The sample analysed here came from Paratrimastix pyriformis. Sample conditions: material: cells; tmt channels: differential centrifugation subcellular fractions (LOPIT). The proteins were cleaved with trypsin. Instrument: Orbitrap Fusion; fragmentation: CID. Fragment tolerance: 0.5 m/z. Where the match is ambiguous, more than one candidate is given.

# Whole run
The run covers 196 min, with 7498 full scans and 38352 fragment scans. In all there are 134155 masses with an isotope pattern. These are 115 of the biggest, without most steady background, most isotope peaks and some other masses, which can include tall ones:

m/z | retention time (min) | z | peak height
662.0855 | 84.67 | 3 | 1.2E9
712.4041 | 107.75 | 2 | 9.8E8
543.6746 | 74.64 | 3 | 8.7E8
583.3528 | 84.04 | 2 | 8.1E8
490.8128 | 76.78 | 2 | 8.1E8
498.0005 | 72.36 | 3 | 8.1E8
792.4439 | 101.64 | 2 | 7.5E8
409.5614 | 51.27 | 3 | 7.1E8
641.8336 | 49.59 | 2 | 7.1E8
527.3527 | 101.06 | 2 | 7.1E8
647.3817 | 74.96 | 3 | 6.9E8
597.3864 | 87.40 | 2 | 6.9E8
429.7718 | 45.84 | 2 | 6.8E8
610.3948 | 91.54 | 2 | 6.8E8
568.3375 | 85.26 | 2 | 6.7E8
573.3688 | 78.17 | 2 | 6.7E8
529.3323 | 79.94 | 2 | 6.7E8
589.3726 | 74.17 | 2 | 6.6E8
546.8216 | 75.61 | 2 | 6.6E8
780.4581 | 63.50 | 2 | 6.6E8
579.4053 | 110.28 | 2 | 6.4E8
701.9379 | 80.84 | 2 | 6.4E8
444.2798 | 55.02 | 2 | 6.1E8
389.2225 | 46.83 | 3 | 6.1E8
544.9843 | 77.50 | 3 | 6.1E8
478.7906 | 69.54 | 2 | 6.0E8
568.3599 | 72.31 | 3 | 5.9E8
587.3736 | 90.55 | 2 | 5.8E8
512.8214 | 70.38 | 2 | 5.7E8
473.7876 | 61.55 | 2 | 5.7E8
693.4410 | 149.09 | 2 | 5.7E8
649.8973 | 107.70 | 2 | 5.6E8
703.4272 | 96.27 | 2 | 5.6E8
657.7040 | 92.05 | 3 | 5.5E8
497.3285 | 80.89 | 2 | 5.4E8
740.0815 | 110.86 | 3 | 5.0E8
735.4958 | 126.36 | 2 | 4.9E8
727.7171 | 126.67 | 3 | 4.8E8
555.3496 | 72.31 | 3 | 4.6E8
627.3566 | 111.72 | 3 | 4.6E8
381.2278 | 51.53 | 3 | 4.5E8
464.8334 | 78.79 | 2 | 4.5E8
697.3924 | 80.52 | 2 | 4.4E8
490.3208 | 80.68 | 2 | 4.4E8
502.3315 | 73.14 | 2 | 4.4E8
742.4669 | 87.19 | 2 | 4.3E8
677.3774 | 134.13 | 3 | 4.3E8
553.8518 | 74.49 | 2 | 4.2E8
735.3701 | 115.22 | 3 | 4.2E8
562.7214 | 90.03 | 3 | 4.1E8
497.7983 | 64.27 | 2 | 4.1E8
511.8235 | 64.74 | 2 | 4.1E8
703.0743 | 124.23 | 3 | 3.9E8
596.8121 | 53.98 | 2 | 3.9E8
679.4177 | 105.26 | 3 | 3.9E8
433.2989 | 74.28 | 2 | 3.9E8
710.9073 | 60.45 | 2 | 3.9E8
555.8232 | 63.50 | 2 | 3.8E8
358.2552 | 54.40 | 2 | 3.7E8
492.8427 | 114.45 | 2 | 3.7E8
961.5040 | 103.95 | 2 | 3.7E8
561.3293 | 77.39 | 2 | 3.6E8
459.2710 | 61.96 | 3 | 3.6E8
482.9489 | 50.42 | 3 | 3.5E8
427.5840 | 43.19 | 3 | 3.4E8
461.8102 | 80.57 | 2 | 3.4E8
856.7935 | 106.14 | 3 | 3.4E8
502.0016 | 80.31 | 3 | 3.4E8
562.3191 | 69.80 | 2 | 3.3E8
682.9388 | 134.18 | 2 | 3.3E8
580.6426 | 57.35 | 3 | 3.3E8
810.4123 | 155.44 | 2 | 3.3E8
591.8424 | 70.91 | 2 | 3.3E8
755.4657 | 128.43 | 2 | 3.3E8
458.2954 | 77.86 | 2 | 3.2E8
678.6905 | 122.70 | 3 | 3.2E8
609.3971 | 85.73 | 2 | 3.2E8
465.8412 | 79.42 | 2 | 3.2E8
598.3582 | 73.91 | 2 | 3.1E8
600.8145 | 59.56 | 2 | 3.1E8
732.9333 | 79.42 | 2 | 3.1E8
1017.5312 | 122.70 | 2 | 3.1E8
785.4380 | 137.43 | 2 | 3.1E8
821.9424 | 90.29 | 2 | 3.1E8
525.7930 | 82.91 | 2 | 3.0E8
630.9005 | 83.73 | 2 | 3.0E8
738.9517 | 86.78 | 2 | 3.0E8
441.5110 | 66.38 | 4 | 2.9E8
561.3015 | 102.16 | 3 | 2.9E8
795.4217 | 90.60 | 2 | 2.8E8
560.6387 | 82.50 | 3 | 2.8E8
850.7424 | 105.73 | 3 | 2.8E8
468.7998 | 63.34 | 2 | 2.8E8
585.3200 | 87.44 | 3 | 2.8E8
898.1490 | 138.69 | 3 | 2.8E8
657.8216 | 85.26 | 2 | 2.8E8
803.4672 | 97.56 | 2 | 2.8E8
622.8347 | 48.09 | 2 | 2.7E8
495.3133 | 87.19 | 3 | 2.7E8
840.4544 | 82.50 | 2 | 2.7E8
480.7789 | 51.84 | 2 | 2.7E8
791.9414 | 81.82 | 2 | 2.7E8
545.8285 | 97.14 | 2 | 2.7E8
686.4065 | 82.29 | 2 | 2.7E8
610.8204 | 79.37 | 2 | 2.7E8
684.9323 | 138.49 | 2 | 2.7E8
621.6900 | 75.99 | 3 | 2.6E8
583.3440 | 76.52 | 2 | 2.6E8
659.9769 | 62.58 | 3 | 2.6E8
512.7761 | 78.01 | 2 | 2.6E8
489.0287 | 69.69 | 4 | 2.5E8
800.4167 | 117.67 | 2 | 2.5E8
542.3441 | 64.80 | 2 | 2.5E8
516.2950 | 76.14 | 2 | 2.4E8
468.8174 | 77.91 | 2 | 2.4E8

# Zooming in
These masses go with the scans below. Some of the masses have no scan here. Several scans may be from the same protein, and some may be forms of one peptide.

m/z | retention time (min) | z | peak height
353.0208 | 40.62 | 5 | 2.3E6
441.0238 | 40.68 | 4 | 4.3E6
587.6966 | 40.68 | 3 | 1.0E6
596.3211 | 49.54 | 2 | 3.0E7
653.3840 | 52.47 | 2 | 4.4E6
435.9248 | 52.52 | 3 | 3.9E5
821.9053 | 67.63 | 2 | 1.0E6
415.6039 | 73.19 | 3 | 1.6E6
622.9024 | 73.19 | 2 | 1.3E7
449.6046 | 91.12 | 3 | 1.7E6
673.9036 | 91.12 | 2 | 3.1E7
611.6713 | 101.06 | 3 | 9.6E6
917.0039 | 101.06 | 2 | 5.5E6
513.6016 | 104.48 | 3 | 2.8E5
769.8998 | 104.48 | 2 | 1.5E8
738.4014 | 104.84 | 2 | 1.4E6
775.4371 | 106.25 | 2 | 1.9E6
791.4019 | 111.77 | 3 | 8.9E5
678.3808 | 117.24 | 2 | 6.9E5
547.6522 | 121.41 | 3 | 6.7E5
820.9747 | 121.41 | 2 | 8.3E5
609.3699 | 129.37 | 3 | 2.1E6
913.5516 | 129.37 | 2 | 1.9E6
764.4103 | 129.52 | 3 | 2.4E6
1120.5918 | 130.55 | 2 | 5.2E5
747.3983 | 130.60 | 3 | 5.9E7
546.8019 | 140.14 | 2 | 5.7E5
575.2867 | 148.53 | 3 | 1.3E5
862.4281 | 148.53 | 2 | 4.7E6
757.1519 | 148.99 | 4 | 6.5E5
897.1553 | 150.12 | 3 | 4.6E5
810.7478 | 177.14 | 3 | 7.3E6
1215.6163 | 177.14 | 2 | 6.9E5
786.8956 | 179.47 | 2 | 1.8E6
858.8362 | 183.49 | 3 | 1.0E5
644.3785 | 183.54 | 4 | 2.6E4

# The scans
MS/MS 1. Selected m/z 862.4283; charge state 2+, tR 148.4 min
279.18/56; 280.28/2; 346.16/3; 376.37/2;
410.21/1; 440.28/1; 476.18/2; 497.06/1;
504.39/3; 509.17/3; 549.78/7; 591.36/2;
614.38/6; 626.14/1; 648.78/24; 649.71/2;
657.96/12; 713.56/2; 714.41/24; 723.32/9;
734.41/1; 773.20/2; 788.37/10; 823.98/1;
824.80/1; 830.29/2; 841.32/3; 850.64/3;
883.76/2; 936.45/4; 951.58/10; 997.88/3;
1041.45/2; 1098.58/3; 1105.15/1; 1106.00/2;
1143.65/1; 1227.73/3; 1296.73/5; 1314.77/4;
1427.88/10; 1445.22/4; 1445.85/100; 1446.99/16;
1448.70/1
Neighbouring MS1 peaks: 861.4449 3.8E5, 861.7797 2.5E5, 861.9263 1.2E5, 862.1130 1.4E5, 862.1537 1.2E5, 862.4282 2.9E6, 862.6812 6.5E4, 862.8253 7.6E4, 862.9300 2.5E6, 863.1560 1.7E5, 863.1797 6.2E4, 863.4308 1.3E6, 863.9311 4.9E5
Interpreted peaks:
b11	1445.85
y2	279.18
b11 13C	1446.99
b7	951.58
b6	788.37
b11-H2O	1427.88
b10-H2O	1296.73
y7	936.45
b10	1314.77
b9	1227.73
b8	1098.58
y6	773.20
y3	410.21
Likeliest peptide: (tmt)-VSATSIYFESMPY (99%)
Source protein: Serine hydroxymethyltransferase (PAPYR_1430, M4QUY1)

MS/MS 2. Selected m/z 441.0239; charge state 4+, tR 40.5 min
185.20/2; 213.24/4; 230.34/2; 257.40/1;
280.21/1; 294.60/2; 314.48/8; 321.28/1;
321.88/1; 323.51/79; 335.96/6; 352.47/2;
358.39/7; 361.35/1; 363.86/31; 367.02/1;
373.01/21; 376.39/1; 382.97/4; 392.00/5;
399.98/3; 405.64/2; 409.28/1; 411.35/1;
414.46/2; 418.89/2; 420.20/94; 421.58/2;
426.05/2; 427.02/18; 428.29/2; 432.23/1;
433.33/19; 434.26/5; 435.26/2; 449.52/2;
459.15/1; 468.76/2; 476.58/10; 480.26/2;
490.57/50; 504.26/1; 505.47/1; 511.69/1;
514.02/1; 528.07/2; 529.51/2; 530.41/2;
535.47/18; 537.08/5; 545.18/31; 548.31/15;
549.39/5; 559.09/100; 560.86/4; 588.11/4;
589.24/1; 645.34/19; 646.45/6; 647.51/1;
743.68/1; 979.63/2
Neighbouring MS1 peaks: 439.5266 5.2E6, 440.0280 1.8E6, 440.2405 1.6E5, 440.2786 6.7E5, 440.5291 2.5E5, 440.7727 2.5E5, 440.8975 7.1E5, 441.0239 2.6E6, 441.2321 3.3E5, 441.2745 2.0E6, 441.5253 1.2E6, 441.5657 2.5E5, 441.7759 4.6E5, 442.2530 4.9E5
Interpreted peaks:
b6²⁺	559.09
b5²⁺	490.57
y2	433.33
y4	645.34
y3	548.31
y1-H2O	358.39
y4 13C	646.45
y2 13C	434.26
y3 13C	549.39
y5²⁺	392.00
y9²⁺	588.11
Likeliest peptide: (tmt)-K(tmt)GVHVHPDGK(tmt) (99%)
Source protein: Serine hydroxymethyltransferase (PAPYR_1430, M4QUY1)

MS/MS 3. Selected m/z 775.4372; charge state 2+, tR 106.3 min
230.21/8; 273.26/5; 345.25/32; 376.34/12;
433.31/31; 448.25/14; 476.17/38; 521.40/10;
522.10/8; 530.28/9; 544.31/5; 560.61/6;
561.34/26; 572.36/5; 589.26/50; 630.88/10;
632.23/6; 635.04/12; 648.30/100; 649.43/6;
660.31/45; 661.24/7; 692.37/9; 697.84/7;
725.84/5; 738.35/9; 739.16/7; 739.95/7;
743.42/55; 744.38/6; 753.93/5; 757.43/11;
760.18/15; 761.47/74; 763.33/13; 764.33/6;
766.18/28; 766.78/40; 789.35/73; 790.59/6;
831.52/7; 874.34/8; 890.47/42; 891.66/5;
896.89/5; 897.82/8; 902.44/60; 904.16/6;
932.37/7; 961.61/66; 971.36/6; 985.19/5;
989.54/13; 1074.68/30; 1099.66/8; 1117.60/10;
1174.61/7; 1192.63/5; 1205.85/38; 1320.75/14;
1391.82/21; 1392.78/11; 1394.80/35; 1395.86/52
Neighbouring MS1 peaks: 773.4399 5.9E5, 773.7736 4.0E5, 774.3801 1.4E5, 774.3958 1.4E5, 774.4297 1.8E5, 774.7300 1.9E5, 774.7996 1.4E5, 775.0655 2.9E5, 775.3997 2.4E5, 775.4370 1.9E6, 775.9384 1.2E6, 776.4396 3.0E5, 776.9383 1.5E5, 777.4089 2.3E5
Interpreted peaks:
y4	648.30
y5	761.47
b5	789.35
y7	961.61
b6	902.44
b3	589.26
b4	660.31
y6	890.47
prec-H2O²⁺	766.78
b2	476.17
y9	1205.85
b1	345.25
y2	433.31
y8	1074.68
y3 or a3	561.34
a2	448.25
b7	989.54
y1	376.34
b8	1117.60
b8-H2O	1099.66
b4 13C	661.24
b9	1174.61
b7-H2O	971.36
a4	632.23
y4 13C	649.43
y3-NH3	544.31
y6 13C	891.66
Likeliest peptide: (tmt)-DMLAEISQGK(tmt) (99%)
Source protein: 60S ribosomal protein L12-A (PAPYR_9600, A0ABQ8UAS1)

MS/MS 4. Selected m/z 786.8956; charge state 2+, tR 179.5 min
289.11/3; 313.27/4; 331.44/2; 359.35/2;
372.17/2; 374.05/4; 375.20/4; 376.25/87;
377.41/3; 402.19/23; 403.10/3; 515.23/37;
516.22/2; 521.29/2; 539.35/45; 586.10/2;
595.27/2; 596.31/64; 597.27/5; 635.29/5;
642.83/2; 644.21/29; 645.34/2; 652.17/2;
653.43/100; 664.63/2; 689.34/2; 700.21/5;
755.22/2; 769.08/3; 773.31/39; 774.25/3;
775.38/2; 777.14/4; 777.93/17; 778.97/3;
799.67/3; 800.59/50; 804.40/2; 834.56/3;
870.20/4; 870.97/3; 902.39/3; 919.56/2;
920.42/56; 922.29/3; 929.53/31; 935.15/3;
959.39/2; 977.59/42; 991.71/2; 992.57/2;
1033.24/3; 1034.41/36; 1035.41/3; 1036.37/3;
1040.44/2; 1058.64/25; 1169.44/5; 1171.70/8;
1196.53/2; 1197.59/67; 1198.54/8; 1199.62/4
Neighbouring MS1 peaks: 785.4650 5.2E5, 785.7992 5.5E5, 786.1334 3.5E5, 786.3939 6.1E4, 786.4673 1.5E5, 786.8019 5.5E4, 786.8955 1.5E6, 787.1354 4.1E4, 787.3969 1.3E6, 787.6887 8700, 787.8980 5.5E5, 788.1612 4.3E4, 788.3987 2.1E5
Interpreted peaks:
y4	653.43
y1	376.25
b10	1197.59
y3	596.31
b7	920.42
y5	800.59
y2	539.35
b8	977.59
b6	773.31
b4	515.23
b9	1034.41
y6	929.53
b5	644.21
y7	1058.64
b3	402.19
prec-H2O²⁺	777.93
b10 13C	1198.54
y8	1171.70
y3 13C	597.27
a3	374.05
b7-H2O	902.39
y1 13C	377.41
b2	289.11
b9 13C	1035.41
b6 13C	774.25
b3 13C	403.10
b5 13C	645.34
b4 13C	516.22
b8-H2O	959.39
y2-H2O	521.29
Likeliest peptide: (ac)-MDLLEEFGGYK(tmt) (99%)
Source protein: CNH domain-containing protein (PAPYR_4452, A0ABQ8UPQ9)

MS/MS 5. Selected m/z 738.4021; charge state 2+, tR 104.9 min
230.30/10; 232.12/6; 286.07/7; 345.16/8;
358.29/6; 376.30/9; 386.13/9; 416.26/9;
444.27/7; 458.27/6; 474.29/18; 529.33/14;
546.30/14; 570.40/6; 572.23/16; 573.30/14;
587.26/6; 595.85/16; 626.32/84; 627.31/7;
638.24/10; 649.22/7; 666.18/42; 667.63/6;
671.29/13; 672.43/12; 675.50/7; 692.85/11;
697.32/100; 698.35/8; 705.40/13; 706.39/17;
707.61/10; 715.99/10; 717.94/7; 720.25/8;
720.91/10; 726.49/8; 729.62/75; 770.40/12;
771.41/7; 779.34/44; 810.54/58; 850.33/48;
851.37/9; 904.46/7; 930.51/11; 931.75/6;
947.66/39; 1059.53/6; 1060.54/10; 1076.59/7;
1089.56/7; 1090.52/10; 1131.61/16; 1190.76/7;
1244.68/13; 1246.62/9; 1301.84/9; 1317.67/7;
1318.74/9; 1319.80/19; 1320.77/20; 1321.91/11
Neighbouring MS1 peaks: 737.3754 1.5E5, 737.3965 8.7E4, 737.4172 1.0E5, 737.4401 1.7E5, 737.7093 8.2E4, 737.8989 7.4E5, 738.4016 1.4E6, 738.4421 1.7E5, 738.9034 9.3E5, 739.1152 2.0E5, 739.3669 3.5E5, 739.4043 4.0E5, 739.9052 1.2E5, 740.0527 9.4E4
Interpreted peaks:
b4	572.23
y6	705.40
b5	671.29
b6	770.40
b7	930.51
b2	386.13
y4	416.26
y3	345.16
b6 13C	771.41
y10	1089.56
b8	1059.53
a2	358.29
y2	232.12
Likeliest peptide: (tmt)-GVGEVVC(cam)EALGR at M+1 (80%)
Source protein: Proteasome assembly chaperone 3 (PAPYR_10919, A0ABQ8U4W7), if the peptide is right

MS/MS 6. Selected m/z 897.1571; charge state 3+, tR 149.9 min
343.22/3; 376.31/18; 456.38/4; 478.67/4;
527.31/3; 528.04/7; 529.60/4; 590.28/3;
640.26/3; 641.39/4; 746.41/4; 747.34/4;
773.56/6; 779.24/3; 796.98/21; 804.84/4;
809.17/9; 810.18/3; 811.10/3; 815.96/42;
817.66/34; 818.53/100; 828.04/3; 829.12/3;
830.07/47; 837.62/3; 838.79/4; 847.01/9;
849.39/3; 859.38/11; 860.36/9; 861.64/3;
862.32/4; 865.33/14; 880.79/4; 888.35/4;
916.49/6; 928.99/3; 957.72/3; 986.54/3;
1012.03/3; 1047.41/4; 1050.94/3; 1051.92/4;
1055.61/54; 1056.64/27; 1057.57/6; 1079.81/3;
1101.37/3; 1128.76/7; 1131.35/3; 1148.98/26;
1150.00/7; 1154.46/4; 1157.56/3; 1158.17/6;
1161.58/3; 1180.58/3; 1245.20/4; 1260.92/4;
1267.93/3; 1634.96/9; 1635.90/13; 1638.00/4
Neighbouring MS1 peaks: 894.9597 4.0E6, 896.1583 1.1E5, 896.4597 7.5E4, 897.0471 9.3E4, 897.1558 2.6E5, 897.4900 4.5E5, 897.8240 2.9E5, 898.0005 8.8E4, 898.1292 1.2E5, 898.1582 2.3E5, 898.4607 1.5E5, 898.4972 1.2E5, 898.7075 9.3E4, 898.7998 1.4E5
Interpreted peaks:
b8	1055.61
y12²⁺	817.66
b8 13C	1056.64
y1	376.31
b6	859.38
y12-H2O²⁺	809.17
y12	1634.96
b1	343.22
y8	1180.58
y3	590.28
Likeliest peptide: (tmt)-LSVESNPVPPFISDMQETIK(tmt) (90%)
Source protein: CNH domain-containing protein (PAPYR_4452, A0ABQ8UPQ9)

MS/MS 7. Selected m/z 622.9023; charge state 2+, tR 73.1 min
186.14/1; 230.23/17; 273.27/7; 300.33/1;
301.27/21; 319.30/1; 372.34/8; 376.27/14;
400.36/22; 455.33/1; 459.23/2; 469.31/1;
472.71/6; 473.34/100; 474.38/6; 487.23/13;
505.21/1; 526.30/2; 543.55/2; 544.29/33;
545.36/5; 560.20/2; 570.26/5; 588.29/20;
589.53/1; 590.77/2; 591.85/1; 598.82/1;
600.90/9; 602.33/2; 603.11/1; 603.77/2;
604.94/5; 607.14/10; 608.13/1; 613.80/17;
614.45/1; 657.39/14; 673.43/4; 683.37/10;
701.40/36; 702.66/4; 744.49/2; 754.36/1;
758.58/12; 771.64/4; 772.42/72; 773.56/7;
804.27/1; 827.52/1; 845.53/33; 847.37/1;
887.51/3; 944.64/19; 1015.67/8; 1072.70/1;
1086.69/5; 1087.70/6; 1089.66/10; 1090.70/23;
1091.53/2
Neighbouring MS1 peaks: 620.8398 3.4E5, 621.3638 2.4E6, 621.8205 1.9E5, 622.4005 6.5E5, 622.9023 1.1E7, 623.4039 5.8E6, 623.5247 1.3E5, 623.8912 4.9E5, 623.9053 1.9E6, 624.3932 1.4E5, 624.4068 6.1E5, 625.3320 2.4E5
Interpreted peaks:
y2	473.34
b6	772.42
b5	701.40
y3	544.29
y6	845.53
b2	400.36
b1	301.27
b4	588.29
y7	944.64
prec-H2O²⁺	613.80
y4	657.39
y1	376.27
b3	487.23
y5	758.58
b5-H2O	683.37
a2	372.34
a1	273.27
b6 13C	773.56
y7²⁺	472.71
y2 13C	474.38
b4-H2O	570.26
y3 13C	545.36
a5	673.43
y3-H2O	526.30
a6	744.49
Likeliest peptide: (tmt)-AVSTLAPK(tmt) (99%)
Source protein: 60S ribosomal protein L12-A (PAPYR_9600, A0ABQ8UAS1)

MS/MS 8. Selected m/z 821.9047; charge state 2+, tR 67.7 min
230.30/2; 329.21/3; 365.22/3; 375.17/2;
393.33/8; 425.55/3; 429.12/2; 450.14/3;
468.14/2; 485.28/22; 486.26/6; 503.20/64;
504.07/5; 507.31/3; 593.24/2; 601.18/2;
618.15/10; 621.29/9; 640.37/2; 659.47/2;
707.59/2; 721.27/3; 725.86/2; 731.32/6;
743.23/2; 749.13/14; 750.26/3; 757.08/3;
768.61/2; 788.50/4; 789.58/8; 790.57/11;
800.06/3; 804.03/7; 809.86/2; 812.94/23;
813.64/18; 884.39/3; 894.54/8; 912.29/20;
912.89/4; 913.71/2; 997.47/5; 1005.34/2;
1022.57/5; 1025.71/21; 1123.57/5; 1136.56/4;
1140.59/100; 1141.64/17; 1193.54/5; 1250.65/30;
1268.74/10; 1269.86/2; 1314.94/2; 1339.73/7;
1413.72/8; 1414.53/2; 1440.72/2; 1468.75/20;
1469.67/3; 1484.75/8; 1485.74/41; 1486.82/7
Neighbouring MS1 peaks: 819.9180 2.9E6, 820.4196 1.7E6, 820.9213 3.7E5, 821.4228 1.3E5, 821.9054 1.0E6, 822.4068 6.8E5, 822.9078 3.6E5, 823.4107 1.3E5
Interpreted peaks:
b8	1140.59
y4	503.20
y11	1250.65
prec-H2O²⁺	812.94
y4-H2O	485.28
b7	1025.71
b11	1468.75
b6	912.29
b8 13C	1141.64
b9	1268.74
y5	618.15
b4	621.29
b1	393.33
b10	1339.73
y10	1193.54
y8	1022.57
y4 13C	504.07
b8-NH3	1123.57
y9	1136.56
b3	507.31
a1	365.22
b2	450.14
b11 13C	1469.67
b9 13C	1269.86
y3	375.17
y5-NH3	601.18
a11	1440.72
Likeliest peptide: (tmt)-YGGNQYIDQAER (99%)
Source protein: Serine hydroxymethyltransferase (PAPYR_1430, M4QUY1)

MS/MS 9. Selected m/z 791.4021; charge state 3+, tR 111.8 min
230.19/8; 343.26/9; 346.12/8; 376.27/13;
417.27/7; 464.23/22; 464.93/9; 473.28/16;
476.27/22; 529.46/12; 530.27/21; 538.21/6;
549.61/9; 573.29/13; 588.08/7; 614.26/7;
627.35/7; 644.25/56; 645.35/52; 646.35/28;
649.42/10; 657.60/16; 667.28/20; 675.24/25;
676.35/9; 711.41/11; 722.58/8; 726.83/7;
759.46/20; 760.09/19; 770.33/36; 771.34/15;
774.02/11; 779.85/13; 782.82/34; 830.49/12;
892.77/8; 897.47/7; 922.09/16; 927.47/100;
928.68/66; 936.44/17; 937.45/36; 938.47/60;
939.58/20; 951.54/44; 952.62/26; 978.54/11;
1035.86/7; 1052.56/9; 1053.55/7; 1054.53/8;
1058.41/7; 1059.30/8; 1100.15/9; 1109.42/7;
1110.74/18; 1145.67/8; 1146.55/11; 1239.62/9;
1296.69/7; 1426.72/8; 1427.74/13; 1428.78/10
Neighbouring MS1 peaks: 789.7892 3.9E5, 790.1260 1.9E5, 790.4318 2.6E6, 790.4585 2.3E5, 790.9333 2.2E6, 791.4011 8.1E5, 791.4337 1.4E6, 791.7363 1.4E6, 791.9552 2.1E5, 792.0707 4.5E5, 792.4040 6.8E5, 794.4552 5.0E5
Against scan 1, this peptide measures about 648.34 Da heavier. Shared peaks include that scan's b7. Moved by the same mass: that scan's y2 to 927.47 (y7 here), y3 to 1058.41 (y8 here).
Interpreted peaks:
y7	927.47
b7	951.54
b7 13C	952.62
b5	675.24
y7²⁺	464.23
b7²⁺	476.27
y4	530.27
y5	667.28
b14²⁺	922.09
y9²⁺	573.29
y6	830.49
b15²⁺	978.54
y11²⁺	711.41
b5 13C	676.35
y14²⁺	892.77
y9	1145.67
y3	417.27
y8	1058.41
b10-H2O	1296.69
b9²⁺	614.26
Likeliest peptide: (tmt)-VSATSIYFESMPYHLNQR (99%)
Source protein: Serine hydroxymethyltransferase (PAPYR_1430, M4QUY1)

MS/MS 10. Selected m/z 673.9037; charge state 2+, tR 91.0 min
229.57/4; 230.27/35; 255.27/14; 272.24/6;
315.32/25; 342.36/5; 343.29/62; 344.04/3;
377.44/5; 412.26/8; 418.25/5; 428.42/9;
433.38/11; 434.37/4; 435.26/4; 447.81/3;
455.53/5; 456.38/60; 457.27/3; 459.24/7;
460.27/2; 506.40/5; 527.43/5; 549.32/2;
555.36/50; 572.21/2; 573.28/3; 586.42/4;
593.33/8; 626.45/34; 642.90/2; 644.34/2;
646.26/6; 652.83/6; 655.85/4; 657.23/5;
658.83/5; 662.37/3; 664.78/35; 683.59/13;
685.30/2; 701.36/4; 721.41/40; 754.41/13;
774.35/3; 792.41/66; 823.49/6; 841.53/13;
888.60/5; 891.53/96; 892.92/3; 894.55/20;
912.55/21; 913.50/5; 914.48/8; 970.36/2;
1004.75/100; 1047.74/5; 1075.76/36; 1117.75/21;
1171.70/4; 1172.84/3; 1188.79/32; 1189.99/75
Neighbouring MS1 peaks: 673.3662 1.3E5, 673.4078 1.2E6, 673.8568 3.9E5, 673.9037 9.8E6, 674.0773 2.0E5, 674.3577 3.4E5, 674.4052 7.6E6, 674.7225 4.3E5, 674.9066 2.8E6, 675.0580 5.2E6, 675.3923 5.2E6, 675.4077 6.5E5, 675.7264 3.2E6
Interpreted peaks:
y10	1004.75
y9	891.53
y8	792.41
b1	343.29
b2	456.38
b3	555.36
y7	721.41
b9	1075.76
prec-H2O²⁺	664.78
b4	626.45
a1	315.32
b8	912.55
b8-H2O	894.55
y2-NH3	255.27
b6	754.41
b5	683.59
b7	841.53
a2	428.42
y5	593.33
y2	272.24
b7-H2O	823.49
y3-NH3	418.25
b8 13C	913.50
a3	527.43
y4	506.40
a9	1047.74
y3	435.26
b2 13C	457.27
y8-H2O	774.35
Likeliest peptide: (tmt)-LIVAGASAYPR (99%)
Source protein: Serine hydroxymethyltransferase (PAPYR_1430, M4QUY1)

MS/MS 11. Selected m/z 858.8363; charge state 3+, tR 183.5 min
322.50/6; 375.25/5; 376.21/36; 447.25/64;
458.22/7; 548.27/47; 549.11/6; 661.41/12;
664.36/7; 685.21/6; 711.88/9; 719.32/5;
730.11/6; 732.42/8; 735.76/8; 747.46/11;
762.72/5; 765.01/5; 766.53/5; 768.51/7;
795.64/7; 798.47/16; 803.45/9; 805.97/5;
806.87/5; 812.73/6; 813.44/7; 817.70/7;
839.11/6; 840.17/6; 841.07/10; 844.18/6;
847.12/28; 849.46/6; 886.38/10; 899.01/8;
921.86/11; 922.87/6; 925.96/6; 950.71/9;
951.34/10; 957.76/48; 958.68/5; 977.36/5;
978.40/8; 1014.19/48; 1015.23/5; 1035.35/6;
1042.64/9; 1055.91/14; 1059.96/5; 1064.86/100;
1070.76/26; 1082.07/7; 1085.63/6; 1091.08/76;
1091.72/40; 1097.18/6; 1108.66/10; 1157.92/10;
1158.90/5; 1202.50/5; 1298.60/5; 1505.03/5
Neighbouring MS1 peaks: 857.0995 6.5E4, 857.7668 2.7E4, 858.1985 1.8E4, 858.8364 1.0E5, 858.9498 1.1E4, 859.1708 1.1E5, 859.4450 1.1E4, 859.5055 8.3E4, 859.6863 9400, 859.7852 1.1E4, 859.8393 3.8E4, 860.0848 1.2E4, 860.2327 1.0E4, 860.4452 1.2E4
Interpreted peaks:
b20²⁺	1064.86
b21-H2O²⁺	1091.08
y2	447.25
b19²⁺	1014.19
b18²⁺	957.76
y3	548.27
y1	376.21
b9	1070.76
b5	798.47
y4	661.41
b14-H2O²⁺	747.46
b17²⁺	921.86
b16²⁺	886.38
y7	950.71
a9	1042.64
y6	803.45
y5	732.42
y3 13C	549.11
Likeliest peptide: (tmt)-NVLELGAGSSPLSGLFAALTAK(tmt) (99%)
Source protein: Uncharacterized protein (PAPYR_1644, A0ABQ8UX55)

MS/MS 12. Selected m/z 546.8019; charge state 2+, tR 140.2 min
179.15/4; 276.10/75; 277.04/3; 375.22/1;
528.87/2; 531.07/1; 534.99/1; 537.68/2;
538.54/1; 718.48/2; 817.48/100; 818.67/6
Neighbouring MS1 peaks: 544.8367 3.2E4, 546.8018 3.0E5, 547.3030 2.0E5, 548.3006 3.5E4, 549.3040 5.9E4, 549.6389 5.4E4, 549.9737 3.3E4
Interpreted peaks: no ion series assigned
Likeliest peptide: no reliable match

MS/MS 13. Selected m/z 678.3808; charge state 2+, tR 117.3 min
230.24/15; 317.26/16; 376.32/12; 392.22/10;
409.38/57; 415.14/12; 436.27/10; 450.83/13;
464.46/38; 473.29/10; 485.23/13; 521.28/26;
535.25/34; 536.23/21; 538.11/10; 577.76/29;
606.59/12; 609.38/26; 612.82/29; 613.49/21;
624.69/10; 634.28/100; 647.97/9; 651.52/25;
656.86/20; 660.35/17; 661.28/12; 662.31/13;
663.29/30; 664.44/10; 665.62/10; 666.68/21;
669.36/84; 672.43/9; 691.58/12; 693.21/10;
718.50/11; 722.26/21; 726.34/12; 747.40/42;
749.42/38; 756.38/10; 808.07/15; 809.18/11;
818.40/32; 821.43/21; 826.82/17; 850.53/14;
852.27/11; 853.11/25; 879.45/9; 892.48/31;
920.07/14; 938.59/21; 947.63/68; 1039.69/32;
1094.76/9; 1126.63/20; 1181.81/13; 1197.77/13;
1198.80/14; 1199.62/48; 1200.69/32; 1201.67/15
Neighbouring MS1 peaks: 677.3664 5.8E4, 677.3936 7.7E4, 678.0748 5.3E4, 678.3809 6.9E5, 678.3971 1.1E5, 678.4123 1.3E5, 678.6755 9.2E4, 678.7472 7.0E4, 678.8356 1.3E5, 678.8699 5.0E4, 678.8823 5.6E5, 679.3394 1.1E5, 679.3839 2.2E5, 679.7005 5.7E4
Interpreted peaks:
b4	634.28
prec-H2O²⁺	669.36
b7	947.63
y3	409.38
b5	747.40
b2	464.46
b3	535.25
y9	1039.69
b6	818.40
y8	892.48
y4-NH3	521.28
y5	609.38
y7	821.43
y6	722.26
b1	317.26
b9	1181.81
a2	436.27
y3-NH3	392.22
y4	538.11
b8	1094.76
Likeliest peptide: (tmt)-SFAVIAEFSR (99%)
Source protein: CNH domain-containing protein (PAPYR_4452, A0ABQ8UPQ9)

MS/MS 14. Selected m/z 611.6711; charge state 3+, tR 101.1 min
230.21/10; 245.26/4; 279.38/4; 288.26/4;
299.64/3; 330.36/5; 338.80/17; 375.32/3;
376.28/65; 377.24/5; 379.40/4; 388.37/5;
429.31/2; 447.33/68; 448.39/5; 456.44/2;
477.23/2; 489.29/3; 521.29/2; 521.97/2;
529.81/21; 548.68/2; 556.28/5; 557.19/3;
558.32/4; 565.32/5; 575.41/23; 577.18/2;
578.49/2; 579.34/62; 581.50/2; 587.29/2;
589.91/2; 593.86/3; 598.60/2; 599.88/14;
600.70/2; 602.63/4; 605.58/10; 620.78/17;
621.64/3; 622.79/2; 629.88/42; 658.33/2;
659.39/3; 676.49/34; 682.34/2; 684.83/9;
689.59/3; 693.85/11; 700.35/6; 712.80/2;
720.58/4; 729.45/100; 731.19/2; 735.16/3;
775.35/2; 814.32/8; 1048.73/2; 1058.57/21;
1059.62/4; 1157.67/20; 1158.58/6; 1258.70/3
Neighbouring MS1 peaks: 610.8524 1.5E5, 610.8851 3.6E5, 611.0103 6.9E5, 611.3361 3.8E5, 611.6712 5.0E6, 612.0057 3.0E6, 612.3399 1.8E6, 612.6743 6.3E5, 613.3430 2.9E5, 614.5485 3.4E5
Interpreted peaks:
b11²⁺	729.45
y2	447.33
y1	376.28
b8²⁺	579.34
b9²⁺	629.88
y4	676.49
y3	575.41
b7²⁺	529.81
b7	1058.57
b8	1157.67
y4²⁺	338.80
b9-H2O²⁺	620.78
b10²⁺	693.85
b10-H2O²⁺	684.83
b5	814.32
b8 13C	1158.58
b4	700.35
y1 13C	377.24
y2 13C	448.39
y5²⁺	388.37
y3²⁺	288.26
b7 13C	1059.62
b11-H2O²⁺	720.58
y4-NH3	659.39
b9	1258.70
b6-H2O²⁺	456.44
Likeliest peptide: (tmt)-LDEINDEVTQAK(tmt) (99%)
Source protein: t-SNARE coiled-coil homology domain-containing protein (PAPYR_6142, A0ABQ8UIF0)

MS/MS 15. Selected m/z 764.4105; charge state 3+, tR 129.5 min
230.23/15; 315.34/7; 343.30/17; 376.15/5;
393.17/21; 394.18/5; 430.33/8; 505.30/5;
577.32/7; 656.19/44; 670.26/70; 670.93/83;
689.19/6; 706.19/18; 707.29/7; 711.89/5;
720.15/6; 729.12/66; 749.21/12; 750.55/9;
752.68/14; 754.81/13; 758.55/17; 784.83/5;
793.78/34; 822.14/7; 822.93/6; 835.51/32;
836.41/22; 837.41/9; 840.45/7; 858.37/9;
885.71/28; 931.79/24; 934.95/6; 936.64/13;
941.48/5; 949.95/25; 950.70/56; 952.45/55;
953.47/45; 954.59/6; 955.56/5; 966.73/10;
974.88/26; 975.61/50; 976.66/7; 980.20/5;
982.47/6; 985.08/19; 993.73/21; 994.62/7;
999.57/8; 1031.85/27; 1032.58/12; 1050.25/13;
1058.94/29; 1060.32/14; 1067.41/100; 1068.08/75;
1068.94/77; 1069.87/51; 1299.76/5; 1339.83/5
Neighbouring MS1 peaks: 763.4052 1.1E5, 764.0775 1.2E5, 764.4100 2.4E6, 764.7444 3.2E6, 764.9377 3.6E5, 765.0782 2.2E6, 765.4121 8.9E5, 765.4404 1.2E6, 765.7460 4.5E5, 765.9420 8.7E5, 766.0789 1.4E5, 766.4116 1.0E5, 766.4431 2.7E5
Interpreted peaks:
b7²⁺	670.26
y10²⁺	729.12
y8	952.45
y11²⁺	793.78
b5	835.51
b14²⁺	1058.94
b11²⁺	885.71
y14²⁺	974.88
b12²⁺	949.95
y13²⁺	931.79
b5 13C	836.41
y3	393.17
b13²⁺	993.73
b4	706.19
prec-H2O³⁺	758.55
b1	343.30
b14-H2O²⁺	1050.25
y12²⁺	858.37
b2	430.33
a1	315.34
b4 13C	707.29
b3	577.32
b6	982.47
y3 13C	394.18
y3-NH3	376.15
y4-NH3	505.30
b7	1339.83
Likeliest peptide: (tmt)-ISFEEFK(tmt)PSFVESMR (99%)
Source protein: EF-hand domain-containing protein (PAPYR_6433, A0ABQ8UF50)

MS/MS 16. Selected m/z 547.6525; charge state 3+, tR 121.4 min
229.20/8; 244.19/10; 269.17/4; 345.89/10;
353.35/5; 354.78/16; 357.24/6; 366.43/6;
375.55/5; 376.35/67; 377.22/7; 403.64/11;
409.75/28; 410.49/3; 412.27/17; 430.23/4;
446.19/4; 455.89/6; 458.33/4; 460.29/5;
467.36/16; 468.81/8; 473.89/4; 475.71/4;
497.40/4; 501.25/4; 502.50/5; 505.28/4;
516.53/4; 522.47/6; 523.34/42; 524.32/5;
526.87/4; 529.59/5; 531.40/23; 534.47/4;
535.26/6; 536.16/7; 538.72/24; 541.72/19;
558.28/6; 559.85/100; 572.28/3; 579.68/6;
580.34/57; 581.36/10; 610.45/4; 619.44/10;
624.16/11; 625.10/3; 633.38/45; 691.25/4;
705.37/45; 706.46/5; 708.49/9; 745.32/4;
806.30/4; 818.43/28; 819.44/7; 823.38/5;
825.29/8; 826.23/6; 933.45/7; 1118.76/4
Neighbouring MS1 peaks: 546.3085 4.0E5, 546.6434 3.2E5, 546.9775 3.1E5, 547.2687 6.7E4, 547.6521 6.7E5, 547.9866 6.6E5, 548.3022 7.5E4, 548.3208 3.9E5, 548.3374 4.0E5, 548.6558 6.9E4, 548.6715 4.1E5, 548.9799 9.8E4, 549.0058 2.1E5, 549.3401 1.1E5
Interpreted peaks:
b9²⁺	559.85
y1	376.35
y3	580.34
b5	705.37
b10²⁺	633.38
y2	523.34
b6	818.43
b6²⁺	409.75
b8²⁺	531.40
prec-H2O³⁺	541.72
y5²⁺ or b2-H2O	412.27
y4²⁺	354.78
b7²⁺	467.36
y3 13C	581.36
y4	708.49
y6²⁺	468.81
y1 13C	377.22
b6 13C	819.44
b7	933.45
b4	558.28
y2 13C	524.32
b5 13C	706.46
y5	823.38
b5²⁺	353.35
b2	430.23
b3	501.25
y2-H2O	505.28
Likeliest peptide: (tmt)-TVAGFLDQGFK(tmt) (99%)
Source protein: Serine hydroxymethyltransferase (PAPYR_1430, M4QUY1)

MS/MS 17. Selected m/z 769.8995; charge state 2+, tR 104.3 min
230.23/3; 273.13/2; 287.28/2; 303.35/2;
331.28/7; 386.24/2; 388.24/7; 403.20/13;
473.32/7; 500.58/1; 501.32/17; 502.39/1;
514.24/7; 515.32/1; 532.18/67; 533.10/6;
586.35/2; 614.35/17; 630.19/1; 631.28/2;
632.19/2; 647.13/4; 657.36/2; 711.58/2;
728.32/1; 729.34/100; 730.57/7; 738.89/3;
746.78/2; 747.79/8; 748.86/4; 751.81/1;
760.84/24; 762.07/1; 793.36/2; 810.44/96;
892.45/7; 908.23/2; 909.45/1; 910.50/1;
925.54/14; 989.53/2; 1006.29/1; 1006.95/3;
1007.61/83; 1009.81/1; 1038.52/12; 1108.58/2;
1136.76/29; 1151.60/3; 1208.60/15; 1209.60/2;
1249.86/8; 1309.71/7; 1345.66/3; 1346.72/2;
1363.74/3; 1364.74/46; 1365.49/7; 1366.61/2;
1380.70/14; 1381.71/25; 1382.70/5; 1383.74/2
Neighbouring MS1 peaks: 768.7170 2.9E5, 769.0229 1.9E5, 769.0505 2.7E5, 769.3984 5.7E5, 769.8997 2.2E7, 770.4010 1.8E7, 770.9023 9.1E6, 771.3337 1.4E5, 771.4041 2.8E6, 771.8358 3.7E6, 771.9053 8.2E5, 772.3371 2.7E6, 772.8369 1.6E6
Interpreted peaks:
b5	729.34
y6	810.44
b7	1007.61
y4	532.18
b10	1364.74
b8	1136.76
prec-H2O²⁺	760.84
b3	501.32
b4	614.35
y10	1208.60
y7	925.54
y3	403.20
y8	1038.52
b9	1249.86
b1	331.28
b2	388.24
b6	892.45
y4-H2O	514.24
a3	473.32
y4 13C	533.10
y5	647.13
y9	1151.60
b5-H2O	711.58
b7-H2O	989.53
y2-NH3	273.13
a4	586.35
y6-NH3	793.36
y10 13C	1209.60
b3 13C	502.39
Likeliest peptide: (tmt)-TGLIDYDELDR (99%)
Source protein: Serine hydroxymethyltransferase (PAPYR_1430, M4QUY1)

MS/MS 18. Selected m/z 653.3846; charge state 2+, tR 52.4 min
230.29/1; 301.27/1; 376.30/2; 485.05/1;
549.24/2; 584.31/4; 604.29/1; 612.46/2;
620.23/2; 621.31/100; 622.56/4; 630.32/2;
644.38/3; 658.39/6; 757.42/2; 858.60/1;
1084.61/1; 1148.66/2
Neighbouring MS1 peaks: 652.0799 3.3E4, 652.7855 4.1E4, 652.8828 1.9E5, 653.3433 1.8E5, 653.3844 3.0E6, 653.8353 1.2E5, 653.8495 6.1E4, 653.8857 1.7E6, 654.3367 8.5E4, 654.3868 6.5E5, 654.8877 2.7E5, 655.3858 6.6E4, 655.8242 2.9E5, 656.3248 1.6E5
Interpreted peaks:
y4	658.39
prec-H2O²⁺	644.38
a4	620.23
b4-H2O	630.32
y1	376.30
Likeliest peptide: (tmt)-AM(ox)TVPGQK(tmt) (90%)
Source protein: Serine hydroxymethyltransferase (PAPYR_1430, M4QUY1)

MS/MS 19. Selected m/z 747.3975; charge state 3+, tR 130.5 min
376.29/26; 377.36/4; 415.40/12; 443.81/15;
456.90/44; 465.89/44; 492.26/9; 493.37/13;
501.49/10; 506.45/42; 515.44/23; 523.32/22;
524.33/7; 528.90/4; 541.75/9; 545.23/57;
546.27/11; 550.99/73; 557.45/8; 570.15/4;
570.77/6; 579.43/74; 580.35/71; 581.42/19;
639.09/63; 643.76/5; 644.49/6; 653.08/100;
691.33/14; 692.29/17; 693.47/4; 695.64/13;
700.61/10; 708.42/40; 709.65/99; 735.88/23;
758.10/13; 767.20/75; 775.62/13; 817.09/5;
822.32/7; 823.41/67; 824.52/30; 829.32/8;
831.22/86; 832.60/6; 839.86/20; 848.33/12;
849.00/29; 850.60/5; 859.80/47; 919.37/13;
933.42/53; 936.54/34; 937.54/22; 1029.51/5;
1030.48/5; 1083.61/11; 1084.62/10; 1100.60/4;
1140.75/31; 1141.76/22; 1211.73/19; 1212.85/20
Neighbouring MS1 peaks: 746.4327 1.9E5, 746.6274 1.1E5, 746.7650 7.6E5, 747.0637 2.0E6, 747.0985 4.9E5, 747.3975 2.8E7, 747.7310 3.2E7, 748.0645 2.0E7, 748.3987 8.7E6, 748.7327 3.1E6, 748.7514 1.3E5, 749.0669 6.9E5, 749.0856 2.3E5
Relative to scan 16, the neutral mass is about 599.23 Da heavier. Recurring here: that scan's y1, y2, y3, y4 and y5. Moved by the same mass, divided by the ion's charge: that scan's b2 to 1029.51 (b7 here), b3 to 1100.60 (b8 here), b5²⁺ to 653.08 (b10²⁺ here), b6²⁺ to 709.65 (b11²⁺ here), b7²⁺ to 767.20 (b12²⁺ here).
Interpreted peaks:
b10²⁺	653.08
b11²⁺	709.65
b13²⁺	831.22
b12²⁺	767.20
b9²⁺	579.43
b8²⁺	550.99
y3	580.35
y5	823.41
b3	545.23
b15²⁺	933.42
b14²⁺	859.80
b6²⁺	465.89
y4	708.42
y6	936.54
y8	1140.75
y5 13C	824.52
y1	376.29
b7²⁺	515.44
y8 13C	1141.76
y2	523.32
y6 13C	937.54
y9	1211.73
y3 13C	581.42
b4	692.29
b12-H2O²⁺	758.10
b5²⁺	415.40
y13²⁺	848.33
b3 13C	546.27
y7	1083.61
b8-H2O²⁺	541.75
b5	829.32
y2 13C	524.33
b14-H2O²⁺	850.60
b7	1029.51
b10-H2O²⁺	643.76
b4 13C	693.47
y1 13C	377.36
b8	1100.60
Likeliest peptide: (tmt)-EADFHTVAGFLDQGFK(tmt) (99%)
Source protein: Serine hydroxymethyltransferase (PAPYR_1430, M4QUY1)

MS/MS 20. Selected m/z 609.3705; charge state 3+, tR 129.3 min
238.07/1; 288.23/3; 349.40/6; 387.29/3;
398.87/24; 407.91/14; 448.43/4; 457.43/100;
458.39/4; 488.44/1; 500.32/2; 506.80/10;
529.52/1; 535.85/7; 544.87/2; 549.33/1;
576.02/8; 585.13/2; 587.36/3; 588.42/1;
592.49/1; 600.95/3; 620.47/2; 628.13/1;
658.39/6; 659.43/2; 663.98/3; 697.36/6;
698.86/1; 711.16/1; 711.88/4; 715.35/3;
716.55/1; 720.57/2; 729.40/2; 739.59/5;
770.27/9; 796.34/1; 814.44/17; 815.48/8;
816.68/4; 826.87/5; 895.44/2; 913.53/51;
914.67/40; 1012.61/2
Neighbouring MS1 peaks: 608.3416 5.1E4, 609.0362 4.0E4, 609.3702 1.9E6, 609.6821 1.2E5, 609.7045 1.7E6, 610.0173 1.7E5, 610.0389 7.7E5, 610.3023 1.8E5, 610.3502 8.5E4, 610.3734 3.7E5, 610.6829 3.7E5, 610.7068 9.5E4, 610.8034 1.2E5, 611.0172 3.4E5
Interpreted peaks:
y9²⁺	457.43
y9 or b7	913.53
b6-H2O²⁺	398.87
b6	814.44
b6²⁺	407.91
y10²⁺	506.80
b14²⁺	770.27
b6 13C	815.48
b5-H2O	697.36
y6	658.39
y5	587.36
b5	715.35
y3	387.29
y2	288.23
b12²⁺	663.98
y7	729.40
b13²⁺	720.57
y10	1012.61
y6 13C	659.43
y5 13C	588.42
b5 13C	716.55
Likeliest peptide: (tmt)-VAEVSVVPSAASLVIR (99%)
Source protein: 60S ribosomal protein L12-A (PAPYR_9600, A0ABQ8UAS1)

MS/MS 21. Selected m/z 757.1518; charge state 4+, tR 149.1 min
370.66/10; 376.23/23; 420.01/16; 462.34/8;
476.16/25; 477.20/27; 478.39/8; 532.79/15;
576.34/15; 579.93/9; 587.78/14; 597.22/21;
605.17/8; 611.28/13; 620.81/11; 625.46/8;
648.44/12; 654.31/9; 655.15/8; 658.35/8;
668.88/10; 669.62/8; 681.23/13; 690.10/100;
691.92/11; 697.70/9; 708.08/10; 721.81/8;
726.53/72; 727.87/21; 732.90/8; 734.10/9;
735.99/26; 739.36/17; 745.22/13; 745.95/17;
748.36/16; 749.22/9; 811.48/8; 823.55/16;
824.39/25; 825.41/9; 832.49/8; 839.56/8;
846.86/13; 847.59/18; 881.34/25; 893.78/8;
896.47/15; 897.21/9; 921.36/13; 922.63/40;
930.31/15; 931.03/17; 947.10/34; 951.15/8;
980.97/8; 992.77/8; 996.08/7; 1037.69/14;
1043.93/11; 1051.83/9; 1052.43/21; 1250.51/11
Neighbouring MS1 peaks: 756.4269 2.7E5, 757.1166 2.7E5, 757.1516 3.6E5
Interpreted peaks: no ion series assigned
Likeliest peptide: no confident match

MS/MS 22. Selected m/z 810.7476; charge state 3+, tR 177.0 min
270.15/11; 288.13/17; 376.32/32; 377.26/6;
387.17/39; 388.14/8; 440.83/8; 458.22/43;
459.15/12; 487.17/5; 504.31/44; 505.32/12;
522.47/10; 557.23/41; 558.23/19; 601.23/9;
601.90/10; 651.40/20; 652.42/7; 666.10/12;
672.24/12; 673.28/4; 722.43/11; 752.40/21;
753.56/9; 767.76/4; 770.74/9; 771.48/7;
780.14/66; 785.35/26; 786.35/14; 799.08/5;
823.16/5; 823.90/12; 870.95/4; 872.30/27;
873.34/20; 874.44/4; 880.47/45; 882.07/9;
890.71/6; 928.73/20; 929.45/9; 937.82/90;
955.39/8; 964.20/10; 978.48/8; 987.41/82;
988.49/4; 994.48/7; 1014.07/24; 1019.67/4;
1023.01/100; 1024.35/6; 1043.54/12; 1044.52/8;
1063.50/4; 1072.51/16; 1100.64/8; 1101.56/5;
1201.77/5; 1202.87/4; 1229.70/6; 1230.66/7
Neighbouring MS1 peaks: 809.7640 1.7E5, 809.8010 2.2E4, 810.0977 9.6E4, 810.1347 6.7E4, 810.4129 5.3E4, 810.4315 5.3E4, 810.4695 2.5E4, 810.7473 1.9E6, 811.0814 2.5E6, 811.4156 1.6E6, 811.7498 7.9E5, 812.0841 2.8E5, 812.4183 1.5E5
Interpreted peaks:
y16²⁺	1023.01
y14²⁺	937.82
b10	987.41
y11²⁺	780.14
y5	880.47
y2	504.31
b5	458.22
b6	557.23
b4	387.17
y1	376.32
b9	872.30
b8	785.35
y4	752.40
y3	651.40
b6 13C	558.23
b3	288.13
y17²⁺ or a11	1072.51
b8 13C	786.35
y9²⁺	666.10
y12²⁺	823.90
b5 13C	459.15
y6	1043.54
b7	672.24
y2 13C	505.32
y10²⁺	722.43
y6²⁺	522.47
b18²⁺	964.20
y4 13C	753.56
y8²⁺	601.23
y15-NH3²⁺ or y15-H2O²⁺	978.48
y5²⁺	440.83
b4 13C	388.14
b11	1100.64
y6 13C	1044.52
y3 13C	652.42
y1 13C	377.26
b12	1229.70
b11 13C	1101.56
y13-H2O²⁺	870.95
b7 13C	673.28
b10 13C	988.49
Likeliest peptide: (ac)-SSAVAVDISDLESAYQTFQK(tmt) (99%)
Source protein: t-SNARE coiled-coil homology domain-containing protein (PAPYR_6142, A0ABQ8UIF0)

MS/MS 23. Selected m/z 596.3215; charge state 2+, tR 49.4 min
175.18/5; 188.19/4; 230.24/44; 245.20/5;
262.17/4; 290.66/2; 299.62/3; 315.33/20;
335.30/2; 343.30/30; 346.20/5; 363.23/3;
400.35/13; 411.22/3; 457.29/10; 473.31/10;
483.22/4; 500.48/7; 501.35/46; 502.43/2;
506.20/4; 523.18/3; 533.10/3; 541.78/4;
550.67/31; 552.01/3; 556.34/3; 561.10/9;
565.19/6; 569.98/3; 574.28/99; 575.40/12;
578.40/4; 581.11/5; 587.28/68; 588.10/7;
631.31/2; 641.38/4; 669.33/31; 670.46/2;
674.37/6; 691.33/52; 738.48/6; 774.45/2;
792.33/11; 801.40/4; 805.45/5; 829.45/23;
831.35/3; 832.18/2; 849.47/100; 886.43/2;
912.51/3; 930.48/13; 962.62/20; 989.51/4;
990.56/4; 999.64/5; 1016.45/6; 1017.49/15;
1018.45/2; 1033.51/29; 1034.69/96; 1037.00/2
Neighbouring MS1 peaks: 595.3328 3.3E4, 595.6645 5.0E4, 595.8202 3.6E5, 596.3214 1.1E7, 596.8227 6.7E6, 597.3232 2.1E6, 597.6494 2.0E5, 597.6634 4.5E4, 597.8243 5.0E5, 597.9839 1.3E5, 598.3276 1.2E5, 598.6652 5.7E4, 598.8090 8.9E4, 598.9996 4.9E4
Interpreted peaks:
y8	849.47
prec-H2O²⁺	587.28
y6	691.33
b3	501.35
b5	669.33
b1	343.30
b6	829.45
a1	315.33
b8	1017.49
b7	930.48
b2	400.35
y7	792.33
a3	473.31
y6-NH3	674.37
y2-NH3	245.20
y1	175.18
a8	989.51
y4-NH3	506.20
b3-H2O	483.22
a5	641.38
y2	262.17
y8-H2O	831.35
y3	363.23
b7-H2O	912.51
y4	523.18
b5 13C	670.46
b3 13C	502.43
y7-H2O	774.45
b8 13C	1018.45
y8-H2O 13C	832.18
Likeliest peptide: (tmt)-IGTPAC(cam)TSR (99%)
Source protein: Serine hydroxymethyltransferase (PAPYR_1430, M4QUY1)

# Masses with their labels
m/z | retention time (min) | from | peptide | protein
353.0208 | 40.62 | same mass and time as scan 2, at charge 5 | (tmt)-K(tmt)GVHVHPDGK(tmt) | Serine hydroxymethyltransferase (M4QUY1)
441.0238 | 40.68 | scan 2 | (tmt)-K(tmt)GVHVHPDGK(tmt) | Serine hydroxymethyltransferase (M4QUY1)
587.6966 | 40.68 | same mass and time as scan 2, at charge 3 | (tmt)-K(tmt)GVHVHPDGK(tmt) | Serine hydroxymethyltransferase (M4QUY1)
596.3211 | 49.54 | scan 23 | (tmt)-IGTPAC(cam)TSR | Serine hydroxymethyltransferase (M4QUY1)
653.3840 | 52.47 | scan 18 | (tmt)-AM(ox)TVPGQK(tmt) | Serine hydroxymethyltransferase (M4QUY1)
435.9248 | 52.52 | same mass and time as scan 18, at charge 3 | (tmt)-AM(ox)TVPGQK(tmt) | Serine hydroxymethyltransferase (M4QUY1)
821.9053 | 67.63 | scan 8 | (tmt)-YGGNQYIDQAER | Serine hydroxymethyltransferase (M4QUY1)
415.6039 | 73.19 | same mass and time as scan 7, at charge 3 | (tmt)-AVSTLAPK(tmt) | 60S ribosomal protein L12-A (A0ABQ8UAS1)
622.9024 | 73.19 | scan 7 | (tmt)-AVSTLAPK(tmt) | 60S ribosomal protein L12-A (A0ABQ8UAS1)
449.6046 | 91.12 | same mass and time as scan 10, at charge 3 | (tmt)-LIVAGASAYPR | Serine hydroxymethyltransferase (M4QUY1)
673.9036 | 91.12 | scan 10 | (tmt)-LIVAGASAYPR | Serine hydroxymethyltransferase (M4QUY1)
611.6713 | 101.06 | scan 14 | (tmt)-LDEINDEVTQAK(tmt) | t-SNARE coiled-coil homology domain-containing protein (A0ABQ8UIF0)
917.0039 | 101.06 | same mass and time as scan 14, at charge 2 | (tmt)-LDEINDEVTQAK(tmt) | t-SNARE coiled-coil homology domain-containing protein (A0ABQ8UIF0)
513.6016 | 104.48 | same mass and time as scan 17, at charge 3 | (tmt)-TGLIDYDELDR | Serine hydroxymethyltransferase (M4QUY1)
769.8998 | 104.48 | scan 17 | (tmt)-TGLIDYDELDR | Serine hydroxymethyltransferase (M4QUY1)
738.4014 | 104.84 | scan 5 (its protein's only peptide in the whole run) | (tmt)-GVGEVVC(cam)EALGR at M+1 (uncertain) | Proteasome assembly chaperone 3 (A0ABQ8U4W7), if the peptide is right (rests on one peptide)
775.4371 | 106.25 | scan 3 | (tmt)-DMLAEISQGK(tmt) | 60S ribosomal protein L12-A (A0ABQ8UAS1)
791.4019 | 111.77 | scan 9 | (tmt)-VSATSIYFESMPYHLNQR | Serine hydroxymethyltransferase (M4QUY1)
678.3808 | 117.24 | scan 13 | (tmt)-SFAVIAEFSR | CNH domain-containing protein (A0ABQ8UPQ9)
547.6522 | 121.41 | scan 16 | (tmt)-TVAGFLDQGFK(tmt) | Serine hydroxymethyltransferase (M4QUY1)
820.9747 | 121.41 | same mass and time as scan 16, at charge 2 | (tmt)-TVAGFLDQGFK(tmt) | Serine hydroxymethyltransferase (M4QUY1)
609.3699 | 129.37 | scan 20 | (tmt)-VAEVSVVPSAASLVIR | 60S ribosomal protein L12-A (A0ABQ8UAS1)
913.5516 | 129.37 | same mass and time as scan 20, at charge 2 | (tmt)-VAEVSVVPSAASLVIR | 60S ribosomal protein L12-A (A0ABQ8UAS1)
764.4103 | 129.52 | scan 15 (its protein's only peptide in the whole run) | (tmt)-ISFEEFK(tmt)PSFVESMR | EF-hand domain-containing protein (A0ABQ8UF50) (rests on one peptide)
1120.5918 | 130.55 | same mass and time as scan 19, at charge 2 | (tmt)-EADFHTVAGFLDQGFK(tmt) | Serine hydroxymethyltransferase (M4QUY1)
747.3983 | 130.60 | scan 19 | (tmt)-EADFHTVAGFLDQGFK(tmt) | Serine hydroxymethyltransferase (M4QUY1)
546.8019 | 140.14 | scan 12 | unknown | -
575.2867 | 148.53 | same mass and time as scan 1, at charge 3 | (tmt)-VSATSIYFESMPY | Serine hydroxymethyltransferase (M4QUY1)
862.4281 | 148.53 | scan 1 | (tmt)-VSATSIYFESMPY | Serine hydroxymethyltransferase (M4QUY1)
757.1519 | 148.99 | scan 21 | unknown | -
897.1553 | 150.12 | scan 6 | (tmt)-LSVESNPVPPFISDMQETIK(tmt) | CNH domain-containing protein (A0ABQ8UPQ9)
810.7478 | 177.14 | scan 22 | (ac)-SSAVAVDISDLESAYQTFQK(tmt) | t-SNARE coiled-coil homology domain-containing protein (A0ABQ8UIF0)
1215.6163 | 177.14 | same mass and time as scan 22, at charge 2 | (ac)-SSAVAVDISDLESAYQTFQK(tmt) | t-SNARE coiled-coil homology domain-containing protein (A0ABQ8UIF0)
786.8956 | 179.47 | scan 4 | (ac)-MDLLEEFGGYK(tmt) | CNH domain-containing protein (A0ABQ8UPQ9)
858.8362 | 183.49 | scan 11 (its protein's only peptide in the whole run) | (tmt)-NVLELGAGSSPLSGLFAALTAK(tmt) | Uncharacterized protein (A0ABQ8UX55) (rests on one peptide)
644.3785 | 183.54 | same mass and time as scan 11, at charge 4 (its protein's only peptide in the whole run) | (tmt)-NVLELGAGSSPLSGLFAALTAK(tmt) | Uncharacterized protein (A0ABQ8UX55) (rests on one peptide)

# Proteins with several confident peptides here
- Scans 1, 2, 8, 9, 10, 16, 17, 18, 19 and 23: 10 peptides of Serine hydroxymethyltransferase (PAPYR_1430, M4QUY1). These scans cover residues 81-92, 158-186, 195-205, 269-278, 401-409, 413-428 and 432-439 of its 477 residues.
- Scans 3, 7 and 20: 3 peptides of 60S ribosomal protein L12-A (PAPYR_9600, A0ABQ8UAS1). These scans cover residues 24-31, 68-83 and 150-159 of its 165 residues.
- Scans 4, 6 and 13: 3 peptides of CNH domain-containing protein (PAPYR_4452, A0ABQ8UPQ9). These scans cover residues 1-11, 236-255 and 558-567 of its 624 residues.
- Scans 14 and 22: 2 peptides of t-SNARE coiled-coil homology domain-containing protein (PAPYR_6142, A0ABQ8UIF0). These scans cover residues 2-21 and 208-219 of its 278 residues.